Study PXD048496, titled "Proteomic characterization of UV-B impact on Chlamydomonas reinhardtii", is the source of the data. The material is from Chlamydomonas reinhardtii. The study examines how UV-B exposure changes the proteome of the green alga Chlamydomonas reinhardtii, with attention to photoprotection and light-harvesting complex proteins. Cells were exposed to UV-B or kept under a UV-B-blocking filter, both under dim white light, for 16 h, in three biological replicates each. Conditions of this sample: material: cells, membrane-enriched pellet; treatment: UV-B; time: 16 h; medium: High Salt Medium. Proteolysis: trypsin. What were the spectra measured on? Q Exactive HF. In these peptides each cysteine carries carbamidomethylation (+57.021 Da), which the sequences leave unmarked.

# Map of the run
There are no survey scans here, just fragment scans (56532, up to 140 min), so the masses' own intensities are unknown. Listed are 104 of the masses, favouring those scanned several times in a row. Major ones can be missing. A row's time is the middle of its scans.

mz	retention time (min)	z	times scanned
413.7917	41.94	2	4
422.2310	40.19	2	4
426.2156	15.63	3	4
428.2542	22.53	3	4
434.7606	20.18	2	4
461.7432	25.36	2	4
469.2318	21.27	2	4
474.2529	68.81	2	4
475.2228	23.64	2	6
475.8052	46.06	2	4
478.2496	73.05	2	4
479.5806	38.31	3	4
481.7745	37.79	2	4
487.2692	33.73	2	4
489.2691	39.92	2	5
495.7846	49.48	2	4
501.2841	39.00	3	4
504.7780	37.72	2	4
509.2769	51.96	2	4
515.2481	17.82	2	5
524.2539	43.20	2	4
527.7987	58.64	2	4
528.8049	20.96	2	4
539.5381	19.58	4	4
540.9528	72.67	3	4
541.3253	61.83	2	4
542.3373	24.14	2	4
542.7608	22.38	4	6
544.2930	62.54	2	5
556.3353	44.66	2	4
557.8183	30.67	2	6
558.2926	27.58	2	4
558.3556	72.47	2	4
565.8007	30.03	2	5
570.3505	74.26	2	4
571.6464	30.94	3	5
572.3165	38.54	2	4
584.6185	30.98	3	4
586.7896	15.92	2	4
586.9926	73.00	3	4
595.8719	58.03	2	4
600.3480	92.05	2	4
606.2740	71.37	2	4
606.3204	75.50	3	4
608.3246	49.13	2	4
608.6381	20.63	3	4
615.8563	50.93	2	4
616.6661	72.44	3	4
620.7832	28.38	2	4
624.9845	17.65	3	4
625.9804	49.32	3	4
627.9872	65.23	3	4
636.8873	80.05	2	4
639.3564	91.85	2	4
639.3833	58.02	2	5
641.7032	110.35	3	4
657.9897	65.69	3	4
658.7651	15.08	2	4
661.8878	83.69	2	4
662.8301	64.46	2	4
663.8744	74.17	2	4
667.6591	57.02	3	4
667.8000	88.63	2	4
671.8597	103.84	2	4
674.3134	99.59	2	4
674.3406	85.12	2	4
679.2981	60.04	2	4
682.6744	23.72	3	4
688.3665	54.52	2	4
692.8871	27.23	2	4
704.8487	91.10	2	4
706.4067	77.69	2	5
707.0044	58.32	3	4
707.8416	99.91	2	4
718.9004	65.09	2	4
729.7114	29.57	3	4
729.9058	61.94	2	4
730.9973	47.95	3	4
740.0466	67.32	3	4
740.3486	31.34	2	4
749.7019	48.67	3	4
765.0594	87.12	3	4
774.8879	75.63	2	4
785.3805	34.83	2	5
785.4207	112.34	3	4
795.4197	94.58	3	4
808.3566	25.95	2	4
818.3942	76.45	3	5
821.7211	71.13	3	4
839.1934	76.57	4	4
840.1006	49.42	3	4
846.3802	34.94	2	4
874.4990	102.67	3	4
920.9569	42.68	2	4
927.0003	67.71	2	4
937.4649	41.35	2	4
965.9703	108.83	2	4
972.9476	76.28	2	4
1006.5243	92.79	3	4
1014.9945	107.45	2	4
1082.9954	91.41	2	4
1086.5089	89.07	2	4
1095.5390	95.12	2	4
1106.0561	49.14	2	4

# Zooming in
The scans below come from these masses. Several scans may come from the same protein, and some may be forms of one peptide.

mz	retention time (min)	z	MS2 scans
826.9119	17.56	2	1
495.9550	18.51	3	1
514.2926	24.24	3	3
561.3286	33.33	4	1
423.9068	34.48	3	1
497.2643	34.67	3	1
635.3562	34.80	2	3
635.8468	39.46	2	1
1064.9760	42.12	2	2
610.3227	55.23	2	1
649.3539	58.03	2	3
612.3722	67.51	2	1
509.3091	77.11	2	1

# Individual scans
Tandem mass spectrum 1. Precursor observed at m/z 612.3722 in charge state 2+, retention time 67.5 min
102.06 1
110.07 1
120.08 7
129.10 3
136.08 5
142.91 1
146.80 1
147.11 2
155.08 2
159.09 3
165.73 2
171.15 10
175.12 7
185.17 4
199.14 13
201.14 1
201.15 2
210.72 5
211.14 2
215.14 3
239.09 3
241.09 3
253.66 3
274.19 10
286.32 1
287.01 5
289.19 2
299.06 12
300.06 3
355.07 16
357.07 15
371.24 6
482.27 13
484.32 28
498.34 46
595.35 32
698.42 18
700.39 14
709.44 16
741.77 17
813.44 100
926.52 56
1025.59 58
Plausible peptides:
#1 VVVLDVDLPVR, 0.99
Ion assignments:
102.06 1 n/a
110.07 1 n/a
120.08 7 n/a
129.10 3 n/a
136.08 5 n/a
142.91 1 n/a
146.80 1 n/a
147.11 2 n/a
155.08 2 n/a
159.09 3 n/a
165.73 2 n/a
171.15 10 a2
175.12 7 y1
185.17 4 n/a
199.14 13 b2
201.14 1 n/a
201.15 2 n/a
210.72 5 n/a
211.14 2 internal LP
215.14 3 n/a
239.09 3 n/a
241.09 3 n/a
253.66 3 n/a
274.19 10 y2
286.32 1 n/a
287.01 5 n/a
289.19 2 n/a
299.06 12 n/a
300.06 3 n/a
355.07 16 n/a
357.07 15 n/a
371.24 6 y3
482.27 13 n/a
484.32 28 y4
498.34 46 n/a
595.35 32 n/a
698.42 18 y6
700.39 14 n/a
709.44 16 n/a
741.77 17 n/a
813.44 100 y7
926.52 56 n/a
1025.59 58 y9

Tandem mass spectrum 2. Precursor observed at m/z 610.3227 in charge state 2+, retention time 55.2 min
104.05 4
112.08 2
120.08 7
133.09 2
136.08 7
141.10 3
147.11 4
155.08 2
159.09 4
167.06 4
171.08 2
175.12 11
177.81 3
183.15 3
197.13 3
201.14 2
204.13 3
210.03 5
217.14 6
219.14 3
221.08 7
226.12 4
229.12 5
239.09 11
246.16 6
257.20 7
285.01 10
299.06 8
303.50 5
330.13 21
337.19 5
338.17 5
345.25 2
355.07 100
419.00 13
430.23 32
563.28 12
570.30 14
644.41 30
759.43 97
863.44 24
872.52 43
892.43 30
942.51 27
Plausible peptides:
#1 ESMLDSVLVAR, 0.95
Ion assignments:
104.05 4 imm(M)
112.08 2 n/a
120.08 7 n/a
133.09 2 n/a
136.08 7 n/a
141.10 3 n/a
147.11 4 n/a
155.08 2 n/a
159.09 4 n/a
167.06 4 n/a
171.08 2 n/a
175.12 11 y1
177.81 3 n/a
183.15 3 n/a
197.13 3 n/a
201.14 2 n/a
204.13 3 n/a
210.03 5 n/a
217.14 6 n/a
219.14 3 n/a
221.08 7 n/a
226.12 4 n/a
229.12 5 n/a
239.09 11 n/a
246.16 6 y2
257.20 7 n/a
285.01 10 n/a
299.06 8 n/a
303.50 5 n/a
330.13 21 n/a
337.19 5 n/a
338.17 5 n/a
345.25 2 n/a
355.07 100 n/a
419.00 13 n/a
430.23 32 n/a
563.28 12 n/a
570.30 14 n/a
644.41 30 y6
759.43 97 y7
863.44 24 n/a
872.52 43 y8
892.43 30 n/a
942.51 27 n/a

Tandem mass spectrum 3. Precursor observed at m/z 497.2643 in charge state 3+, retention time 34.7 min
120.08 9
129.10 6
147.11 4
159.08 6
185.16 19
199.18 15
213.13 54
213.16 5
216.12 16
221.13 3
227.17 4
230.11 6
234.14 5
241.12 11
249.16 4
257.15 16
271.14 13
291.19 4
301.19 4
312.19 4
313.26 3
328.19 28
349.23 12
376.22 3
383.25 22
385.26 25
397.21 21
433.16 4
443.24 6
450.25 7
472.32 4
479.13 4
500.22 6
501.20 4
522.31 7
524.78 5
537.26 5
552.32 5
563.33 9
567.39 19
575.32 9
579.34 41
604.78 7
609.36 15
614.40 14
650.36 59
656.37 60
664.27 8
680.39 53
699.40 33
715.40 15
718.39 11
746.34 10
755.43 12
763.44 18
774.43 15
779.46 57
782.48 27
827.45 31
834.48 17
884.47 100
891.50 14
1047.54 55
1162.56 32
Plausible peptides:
#1 ILTDYGFTGHPLR, 0.99
Ion assignments:
120.08 9 imm(F)
129.10 6 n/a
147.11 4 n/a
159.08 6 n/a
185.16 19 n/a
199.18 15 a2
213.13 54 n/a
213.16 5 n/a
216.12 16 n/a
221.13 3 n/a
227.17 4 b2
230.11 6 n/a
234.14 5 n/a
241.12 11 n/a
249.16 4 n/a
257.15 16 n/a
271.14 13 n/a
291.19 4 n/a
301.19 4 n/a
312.19 4 n/a
313.26 3 n/a
328.19 28 n/a
349.23 12 n/a
376.22 3 n/a
383.25 22 n/a
385.26 25 y3
397.21 21 n/a
433.16 4 n/a
443.24 6 b4
450.25 7 n/a
472.32 4 n/a
479.13 4 n/a
500.22 6 n/a
501.20 4 n/a
522.31 7 y4
524.78 5 n/a
537.26 5 n/a
552.32 5 n/a
563.33 9 n/a
567.39 19 n/a
575.32 9 n/a
579.34 41 y5
604.78 7 n/a
609.36 15 n/a
614.40 14 n/a
650.36 59 n/a
656.37 60 n/a
664.27 8 n/a
680.39 53 y6
699.40 33 n/a
715.40 15 n/a
718.39 11 n/a
746.34 10 n/a
755.43 12 n/a
763.44 18 n/a
774.43 15 n/a
779.46 57 n/a
782.48 27 n/a
827.45 31 y7
834.48 17 n/a
884.47 100 y8
891.50 14 n/a
1047.54 55 y9
1162.56 32 y10

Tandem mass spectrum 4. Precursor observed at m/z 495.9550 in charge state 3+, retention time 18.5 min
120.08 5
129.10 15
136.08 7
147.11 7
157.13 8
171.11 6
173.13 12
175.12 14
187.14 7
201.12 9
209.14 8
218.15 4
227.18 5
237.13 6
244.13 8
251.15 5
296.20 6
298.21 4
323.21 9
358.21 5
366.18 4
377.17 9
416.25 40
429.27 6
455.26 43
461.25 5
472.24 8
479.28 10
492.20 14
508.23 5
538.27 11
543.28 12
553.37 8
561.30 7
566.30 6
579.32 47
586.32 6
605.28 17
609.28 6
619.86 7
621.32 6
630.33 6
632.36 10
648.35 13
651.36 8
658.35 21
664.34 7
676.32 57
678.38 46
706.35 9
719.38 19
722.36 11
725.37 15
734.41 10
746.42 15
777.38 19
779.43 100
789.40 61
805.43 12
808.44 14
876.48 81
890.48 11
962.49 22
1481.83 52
Plausible peptides:
#1 LIALINQHQPPKN, 0.90
Ion assignments:
120.08 5 n/a
129.10 15 n/a
136.08 7 n/a
147.11 7 n/a
157.13 8 n/a
171.11 6 n/a
173.13 12 n/a
175.12 14 n/a
187.14 7 n/a
201.12 9 n/a
209.14 8 n/a
218.15 4 n/a
227.18 5 b2
237.13 6 n/a
244.13 8 y2-NH3
251.15 5 n/a
296.20 6 n/a
298.21 4 b3
323.21 9 n/a
358.21 5 y3
366.18 4 n/a
377.17 9 n/a
416.25 40 n/a
429.27 6 n/a
455.26 43 y4
461.25 5 n/a
472.24 8 n/a
479.28 10 n/a
492.20 14 n/a
508.23 5 n/a
538.27 11 n/a
543.28 12 n/a
553.37 8 n/a
561.30 7 n/a
566.30 6 y5-NH3
579.32 47 n/a
586.32 6 y10-NH3²⁺
605.28 17 n/a
609.28 6 n/a
619.86 7 n/a
621.32 6 n/a
630.33 6 n/a
632.36 10 n/a
648.35 13 n/a
651.36 8 n/a
658.35 21 n/a
664.34 7 n/a
676.32 57 n/a
678.38 46 y12-NH3²⁺
706.35 9 n/a
719.38 19 n/a
722.36 11 n/a
725.37 15 n/a
734.41 10 n/a
746.42 15 n/a
777.38 19 n/a
779.43 100 n/a
789.40 61 n/a
805.43 12 n/a
808.44 14 n/a
876.48 81 n/a
890.48 11 n/a
962.49 22 y8
1481.83 52 n/a

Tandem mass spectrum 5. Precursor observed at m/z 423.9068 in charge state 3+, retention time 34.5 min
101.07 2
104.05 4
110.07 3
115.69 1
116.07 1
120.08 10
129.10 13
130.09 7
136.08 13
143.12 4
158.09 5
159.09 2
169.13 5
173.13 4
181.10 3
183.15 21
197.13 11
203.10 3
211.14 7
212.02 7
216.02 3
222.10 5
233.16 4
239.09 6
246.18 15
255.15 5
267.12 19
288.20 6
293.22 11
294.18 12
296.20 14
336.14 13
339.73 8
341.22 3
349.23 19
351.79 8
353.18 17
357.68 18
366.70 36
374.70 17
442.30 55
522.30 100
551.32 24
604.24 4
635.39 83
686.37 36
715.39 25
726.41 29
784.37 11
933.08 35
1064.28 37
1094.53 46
Plausible peptides:
#1 VGLNSIEDPVVK, 0.90
Ion assignments:
101.07 2 n/a
104.05 4 n/a
110.07 3 n/a
115.69 1 n/a
116.07 1 n/a
120.08 10 n/a
129.10 13 a2
130.09 7 y1-NH3
136.08 13 n/a
143.12 4 n/a
158.09 5 n/a
159.09 2 n/a
169.13 5 n/a
173.13 4 y3²⁺
181.10 3 n/a
183.15 21 n/a
197.13 11 n/a
203.10 3 n/a
211.14 7 n/a
212.02 7 n/a
216.02 3 n/a
222.10 5 n/a
233.16 4 n/a
239.09 6 n/a
246.18 15 y2
255.15 5 n/a
267.12 19 n/a
288.20 6 n/a
293.22 11 n/a
294.18 12 n/a
296.20 14 n/a
336.14 13 n/a
339.73 8 n/a
341.22 3 n/a
349.23 19 n/a
351.79 8 n/a
353.18 17 n/a
357.68 18 n/a
366.70 36 n/a
374.70 17 n/a
442.30 55 y4
522.30 100 n/a
551.32 24 n/a
604.24 4 n/a
635.39 83 n/a
686.37 36 y6
715.39 25 n/a
726.41 29 n/a
784.37 11 n/a
933.08 35 n/a
1064.28 37 n/a
1094.53 46 n/a

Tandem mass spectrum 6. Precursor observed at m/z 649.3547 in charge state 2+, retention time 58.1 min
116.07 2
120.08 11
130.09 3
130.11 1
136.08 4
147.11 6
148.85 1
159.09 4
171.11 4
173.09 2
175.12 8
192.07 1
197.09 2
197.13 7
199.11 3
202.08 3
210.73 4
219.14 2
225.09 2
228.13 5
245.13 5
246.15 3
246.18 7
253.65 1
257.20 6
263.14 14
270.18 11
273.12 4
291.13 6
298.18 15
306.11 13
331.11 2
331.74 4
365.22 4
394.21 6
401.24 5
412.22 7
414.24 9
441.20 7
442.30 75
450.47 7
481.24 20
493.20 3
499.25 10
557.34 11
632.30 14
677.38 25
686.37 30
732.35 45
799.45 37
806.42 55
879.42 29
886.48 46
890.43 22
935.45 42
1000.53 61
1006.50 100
Compared with scan 5, the neutral mass is about 28.00 Da heavier. The peaks in common include that scan's y2, y4 and y6.
Plausible peptides:
#1 (fo)-VGLNSIEDPVVK, 0.85
#2 something unlisted, 0.15
Ion assignments:
116.07 2 n/a
120.08 11 n/a
130.09 3 y1-NH3
130.11 1 n/a
136.08 4 n/a
147.11 6 y1
148.85 1 n/a
159.09 4 n/a
171.11 4 internal GL
173.09 2 n/a
175.12 8 n/a
192.07 1 n/a
197.09 2 n/a
197.13 7 internal PV
199.11 3 n/a
202.08 3 n/a
210.73 4 n/a
219.14 2 n/a
225.09 2 n/a
228.13 5 internal LN
245.13 5 n/a
246.15 3 n/a
246.18 7 y2
253.65 1 n/a
257.20 6 n/a
263.14 14 n/a
270.18 11 a3
273.12 4 n/a
291.13 6 n/a
298.18 15 b3
306.11 13 n/a
331.11 2 n/a
331.74 4 n/a
365.22 4 n/a
394.21 6 b4-H2O
401.24 5 n/a
412.22 7 b4
414.24 9 n/a
441.20 7 internal EDPV
442.30 75 y4
450.47 7 n/a
481.24 20 b5-H2O
493.20 3 n/a
499.25 10 b5
557.34 11 n/a
632.30 14 n/a
677.38 25 n/a
686.37 30 y6
732.35 45 n/a
799.45 37 y7
806.42 55 n/a
879.42 29 n/a
886.48 46 n/a
890.43 22 n/a
935.45 42 b9-H2O
1000.53 61 y9
1006.50 100 n/a

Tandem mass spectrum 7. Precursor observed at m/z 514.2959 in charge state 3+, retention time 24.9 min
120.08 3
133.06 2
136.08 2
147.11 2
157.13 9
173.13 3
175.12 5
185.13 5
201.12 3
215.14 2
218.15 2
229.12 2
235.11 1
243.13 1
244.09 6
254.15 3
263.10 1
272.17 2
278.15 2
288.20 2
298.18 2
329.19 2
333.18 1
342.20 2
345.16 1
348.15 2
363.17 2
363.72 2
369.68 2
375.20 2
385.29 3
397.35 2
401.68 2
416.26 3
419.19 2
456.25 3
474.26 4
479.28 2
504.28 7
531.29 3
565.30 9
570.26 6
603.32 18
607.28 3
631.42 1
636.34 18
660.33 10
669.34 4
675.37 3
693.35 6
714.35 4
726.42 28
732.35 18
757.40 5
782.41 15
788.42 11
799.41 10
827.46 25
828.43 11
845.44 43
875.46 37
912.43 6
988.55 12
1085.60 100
Plausible peptides:
#1 ALGTLPLSKEDAVAR, 0.99
Ion assignments:
120.08 3 n/a
133.06 2 n/a
136.08 2 n/a
147.11 2 n/a
157.13 9 a2
173.13 3 internal LS-CO
175.12 5 y1
185.13 5 b2
201.12 3 internal LS
215.14 2 internal TL
218.15 2 n/a
229.12 2 n/a
235.11 1 n/a
243.13 1 n/a
244.09 6 n/a
254.15 3 n/a
263.10 1 n/a
272.17 2 n/a
278.15 2 n/a
288.20 2 n/a
298.18 2 internal PLS
329.19 2 n/a
333.18 1 n/a
342.20 2 n/a
345.16 1 n/a
348.15 2 n/a
363.17 2 n/a
363.72 2 n/a
369.68 2 n/a
375.20 2 n/a
385.29 3 n/a
397.35 2 n/a
401.68 2 n/a
416.26 3 y4
419.19 2 n/a
456.25 3 n/a
474.26 4 n/a
479.28 2 n/a
504.28 7 n/a
531.29 3 y5
565.30 9 n/a
570.26 6 n/a
603.32 18 n/a
607.28 3 n/a
631.42 1 n/a
636.34 18 n/a
660.33 10 y6
669.34 4 n/a
675.37 3 b14-NH3²⁺
693.35 6 n/a
714.35 4 n/a
726.42 28 n/a
732.35 18 n/a
757.40 5 n/a
782.41 15 n/a
788.42 11 y7
799.41 10 n/a
827.46 25 n/a
828.43 11 n/a
845.44 43 n/a
875.46 37 y8
912.43 6 n/a
988.55 12 y9
1085.60 100 y10

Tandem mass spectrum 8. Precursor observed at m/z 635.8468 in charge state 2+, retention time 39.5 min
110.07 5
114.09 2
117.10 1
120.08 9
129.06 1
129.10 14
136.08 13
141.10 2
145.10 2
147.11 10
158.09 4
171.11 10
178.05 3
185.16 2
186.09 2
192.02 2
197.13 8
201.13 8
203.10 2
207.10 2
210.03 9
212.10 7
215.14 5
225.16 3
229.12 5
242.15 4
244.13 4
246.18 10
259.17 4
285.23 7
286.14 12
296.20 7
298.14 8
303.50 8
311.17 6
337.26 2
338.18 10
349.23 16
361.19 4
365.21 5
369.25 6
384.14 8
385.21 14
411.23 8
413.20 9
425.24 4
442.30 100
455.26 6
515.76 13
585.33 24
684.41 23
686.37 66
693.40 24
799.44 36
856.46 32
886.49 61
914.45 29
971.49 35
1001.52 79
Compared with scan 5, the neutral mass is about 0.98 Da heavier. The peaks in common include scan 5's y2, y4 and y6.
Plausible peptides:
#1 VGLN(deam)SIEDPVVK, 0.98
Ion assignments:
110.07 5 n/a
114.09 2 n/a
117.10 1 n/a
120.08 9 n/a
129.06 1 n/a
129.10 14 a2
136.08 13 n/a
141.10 2 n/a
145.10 2 n/a
147.11 10 y1
158.09 4 n/a
171.11 10 internal GL
178.05 3 n/a
185.16 2 n/a
186.09 2 n/a
192.02 2 n/a
197.13 8 internal PV
201.13 8 n/a
203.10 2 n/a
207.10 2 n/a
210.03 9 n/a
212.10 7 n/a
215.14 5 n/a
225.16 3 n/a
229.12 5 internal LN(deam)
242.15 4 n/a
244.13 4 n/a
246.18 10 y2
259.17 4 n/a
285.23 7 n/a
286.14 12 internal GLN(deam)
296.20 7 internal PVV
298.14 8 n/a
303.50 8 n/a
311.17 6 n/a
337.26 2 n/a
338.18 10 n/a
349.23 16 n/a
361.19 4 n/a
365.21 5 n/a
369.25 6 n/a
384.14 8 n/a
385.21 14 b4
411.23 8 n/a
413.20 9 n/a
425.24 4 n/a
442.30 100 y4
455.26 6 n/a
515.76 13 n/a
585.33 24 b6
684.41 23 n/a
686.37 66 y6
693.40 24 n/a
799.44 36 n/a
856.46 32 n/a
886.49 61 y8
914.45 29 n/a
971.49 35 n/a
1001.52 79 y9

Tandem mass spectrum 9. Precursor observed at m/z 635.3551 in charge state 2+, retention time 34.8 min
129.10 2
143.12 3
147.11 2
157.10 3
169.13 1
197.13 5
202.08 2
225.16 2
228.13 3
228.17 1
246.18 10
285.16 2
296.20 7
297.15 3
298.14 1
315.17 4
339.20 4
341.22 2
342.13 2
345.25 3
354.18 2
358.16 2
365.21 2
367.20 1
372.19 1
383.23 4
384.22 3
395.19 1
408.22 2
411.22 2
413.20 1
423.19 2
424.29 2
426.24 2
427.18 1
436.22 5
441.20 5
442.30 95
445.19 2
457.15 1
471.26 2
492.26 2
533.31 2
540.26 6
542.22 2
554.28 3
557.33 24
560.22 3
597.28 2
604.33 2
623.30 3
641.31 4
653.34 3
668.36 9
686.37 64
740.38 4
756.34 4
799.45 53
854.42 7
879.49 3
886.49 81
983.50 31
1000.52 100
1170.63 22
The same neutral mass as scan 5, at another charge and at about the same time. Recurring here: that scan's y2, y4 and y6.
Plausible peptides:
#1 VGLNSIEDPVVK, 0.99
Ion assignments:
129.10 2 a2
143.12 3 n/a
147.11 2 y1
157.10 3 b2
169.13 1 internal PV-CO
197.13 5 internal PV
202.08 2 internal NS
225.16 2 n/a
228.13 3 internal LN
228.17 1 y2-H2O
246.18 10 y2
285.16 2 internal GLN
296.20 7 internal PVV
297.15 3 internal LNS-H2O
298.14 1 n/a
315.17 4 internal LNS
339.20 4 n/a
341.22 2 n/a
342.13 2 internal EDP
345.25 3 y3
354.18 2 n/a
358.16 2 internal IED
365.21 2 n/a
367.20 1 b4-NH3
372.19 1 internal GLNS
383.23 4 n/a
384.22 3 b4
395.19 1 n/a
408.22 2 n/a
411.22 2 internal DPVV
413.20 1 n/a
423.19 2 n/a
424.29 2 y4-H2O
426.24 2 n/a
427.18 1 n/a
436.22 5 n/a
441.20 5 internal EDPV
442.30 95 y4
445.19 2 internal SIED
457.15 1 n/a
471.26 2 b5
492.26 2 y9-NH3²⁺
533.31 2 n/a
540.26 6 n/a
542.22 2 n/a
554.28 3 n/a
557.33 24 y5
560.22 3 n/a
597.28 2 n/a
604.33 2 n/a
623.30 3 n/a
641.31 4 n/a
653.34 3 n/a
668.36 9 y6-H2O
686.37 64 y6
740.38 4 n/a
756.34 4 n/a
799.45 53 y7
854.42 7 n/a
879.49 3 n/a
886.49 81 y8
983.50 31 y9-NH3
1000.52 100 y9
1170.63 22 y11

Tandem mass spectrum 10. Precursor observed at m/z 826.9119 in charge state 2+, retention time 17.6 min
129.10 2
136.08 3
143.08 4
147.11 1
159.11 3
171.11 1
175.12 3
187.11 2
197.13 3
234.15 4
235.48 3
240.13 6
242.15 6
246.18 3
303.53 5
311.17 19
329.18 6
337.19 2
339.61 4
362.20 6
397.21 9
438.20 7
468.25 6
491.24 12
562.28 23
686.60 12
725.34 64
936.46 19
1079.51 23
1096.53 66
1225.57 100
Plausible peptides:
#1 AAVSVEGNSIYAEQSK, 0.99
Ion assignments:
129.10 2 y1-H2O
136.08 3 imm(Y)
143.08 4 b2
147.11 1 y1
159.11 3 internal VS-CO
171.11 1 internal AV
175.12 3 n/a
187.11 2 internal VS
197.13 3 n/a
234.15 4 y2
235.48 3 n/a
240.13 6 n/a
242.15 6 b3
246.18 3 n/a
303.53 5 n/a
311.17 19 b4-H2O
329.18 6 b4
337.19 2 n/a
339.61 4 n/a
362.20 6 y3
397.21 9 n/a
438.20 7 n/a
468.25 6 n/a
491.24 12 y4
562.28 23 y5
686.60 12 n/a
725.34 64 y6
936.46 19 n/a
1079.51 23 y10-NH3
1096.53 66 y10
1225.57 100 y11

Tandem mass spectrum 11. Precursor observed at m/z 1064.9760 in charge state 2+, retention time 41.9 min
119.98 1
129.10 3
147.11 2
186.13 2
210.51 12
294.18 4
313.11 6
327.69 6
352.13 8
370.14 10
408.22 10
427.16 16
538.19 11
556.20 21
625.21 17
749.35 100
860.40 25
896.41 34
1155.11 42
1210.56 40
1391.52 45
Plausible peptides:
#1 GN(-nh3)GTGGESIYGEKFPDENFK, 0.70
#2 something unlisted, 0.30
Ion assignments:
119.98 1 n/a
129.10 3 y1-H2O
147.11 2 y1
186.13 2 n/a
210.51 12 n/a
294.18 4 y2
313.11 6 b4
327.69 6 n/a
352.13 8 b5-H2O
370.14 10 b5
408.22 10 y3
427.16 16 b6
538.19 11 b7-H2O
556.20 21 b7
625.21 17 b8-H2O
749.35 100 y6
860.40 25 n/a
896.41 34 y7
1155.11 42 n/a
1210.56 40 y10
1391.52 45 n/a

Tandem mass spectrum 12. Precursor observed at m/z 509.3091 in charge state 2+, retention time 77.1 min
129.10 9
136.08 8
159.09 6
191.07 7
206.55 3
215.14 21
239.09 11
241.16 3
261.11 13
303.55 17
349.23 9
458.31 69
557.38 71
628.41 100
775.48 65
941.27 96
Plausible peptides:
#1 ELFAVLLGR, 0.99
Ion assignments:
129.10 9 n/a
136.08 8 n/a
159.09 6 n/a
191.07 7 n/a
206.55 3 n/a
215.14 21 a2
239.09 11 n/a
241.16 3 n/a
261.11 13 n/a
303.55 17 n/a
349.23 9 n/a
458.31 69 y4
557.38 71 y5
628.41 100 y6
775.48 65 y7
941.27 96 n/a

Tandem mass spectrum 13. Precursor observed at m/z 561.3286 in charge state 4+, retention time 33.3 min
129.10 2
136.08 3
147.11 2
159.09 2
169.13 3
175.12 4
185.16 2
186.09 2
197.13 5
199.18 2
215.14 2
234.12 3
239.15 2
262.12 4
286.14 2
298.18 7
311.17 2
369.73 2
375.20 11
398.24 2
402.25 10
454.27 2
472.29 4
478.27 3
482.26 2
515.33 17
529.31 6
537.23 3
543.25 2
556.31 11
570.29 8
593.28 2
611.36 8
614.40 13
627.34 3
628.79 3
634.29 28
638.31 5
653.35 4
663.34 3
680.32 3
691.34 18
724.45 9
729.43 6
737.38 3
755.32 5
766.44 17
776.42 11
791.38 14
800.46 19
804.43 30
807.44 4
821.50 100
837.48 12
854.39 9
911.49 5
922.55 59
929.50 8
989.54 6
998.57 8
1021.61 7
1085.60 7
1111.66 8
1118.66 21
Plausible peptides:
#1 ANLKEPLATSVPVTPLGRPGPK, 0.99
Ion assignments:
129.10 2 y1-H2O
136.08 3 n/a
147.11 2 y1
159.09 2 n/a
169.13 3 internal VP-CO
175.12 4 n/a
185.16 2 n/a
186.09 2 b2
197.13 5 internal VP
199.18 2 n/a
215.14 2 n/a
234.12 3 n/a
239.15 2 n/a
262.12 4 n/a
286.14 2 n/a
298.18 7 internal PVT
311.17 2 n/a
369.73 2 n/a
375.20 11 n/a
398.24 2 y4
402.25 10 n/a
454.27 2 n/a
472.29 4 n/a
478.27 3 n/a
482.26 2 n/a
515.33 17 n/a
529.31 6 n/a
537.23 3 n/a
543.25 2 n/a
556.31 11 b5
570.29 8 n/a
593.28 2 n/a
611.36 8 y6
614.40 13 n/a
627.34 3 n/a
628.79 3 n/a
634.29 28 n/a
638.31 5 n/a
653.35 4 b6
663.34 3 n/a
680.32 3 n/a
691.34 18 n/a
724.45 9 y7
729.43 6 n/a
737.38 3 n/a
755.32 5 n/a
766.44 17 b7
776.42 11 n/a
791.38 14 n/a
800.46 19 n/a
804.43 30 n/a
807.44 4 n/a
821.50 100 y8
837.48 12 b8
854.39 9 n/a
911.49 5 n/a
922.55 59 y9
929.50 8 n/a
989.54 6 n/a
998.57 8 n/a
1021.61 7 y10
1085.60 7 n/a
1111.66 8 n/a
1118.66 21 y11
Probably mixed in: LIADNAGVEGEVIVQR (3+, m/z 561.64): y1 (175.12) | y3 (402.25) | y4 (515.33) | y5 (614.40) | y7 (800.46) | y8 (929.50) | y10 (1085.60)

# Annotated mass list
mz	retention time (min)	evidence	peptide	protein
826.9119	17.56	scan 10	AAVSVEGNSIYAEQSK	Protein arginine N-methyltransferase domain-containing protein (A8JGX5)
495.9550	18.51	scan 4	LIALINQHQPPKN	Thioredoxin domain-containing protein (A0A2K3DSC9)
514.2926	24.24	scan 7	ALGTLPLSKEDAVAR	Uncharacterized protein (A0A2K3D2N5)
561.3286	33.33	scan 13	ANLKEPLATSVPVTPLGRPGPK	Thioredoxin domain-containing protein (A0A2K3DSC9)
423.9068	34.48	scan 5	VGLNSIEDPVVK	PSBR
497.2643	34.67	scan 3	ILTDYGFTGHPLR	NADH:ubiquinone oxidoreductase 30kDa subunit domain-containing protein (A8IHL3)
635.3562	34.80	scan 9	VGLNSIEDPVVK	PSBR
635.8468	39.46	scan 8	VGLN(deam)SIEDPVVK	PSBR
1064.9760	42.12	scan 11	GN(-nh3)GTGGESIYGEKFPDENFK (uncertain)	Peptidyl-prolyl cis-trans isomerase (A8JD64), if the peptide is right
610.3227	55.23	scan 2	ESMLDSVLVAR	Protein arginine N-methyltransferase domain-containing protein (A8JGX5)
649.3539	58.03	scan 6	(fo)-VGLNSIEDPVVK	PSBR
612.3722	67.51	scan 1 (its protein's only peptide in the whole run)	VVVLDVDLPVR	CBS domain-containing protein (A0A2K3D1M9) (rests on one peptide)
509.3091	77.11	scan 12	ELFAVLLGR	BP28 C-terminal domain-containing protein (A0A2K3D6D3)

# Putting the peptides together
- Scans 2 and 10: 2 peptides of Protein arginine N-methyltransferase domain-containing protein (CHLRE_12g558100v5, A8JGX5). These scans cover residues 144-154 and 353-368 of its 378 residues.
- Scans 4 and 13: 2 peptides of Thioredoxin domain-containing protein (CHLRE_05g243050v5, A0A2K3DSC9). These scans cover residues 32-53 and 168-180 of its 180 residues.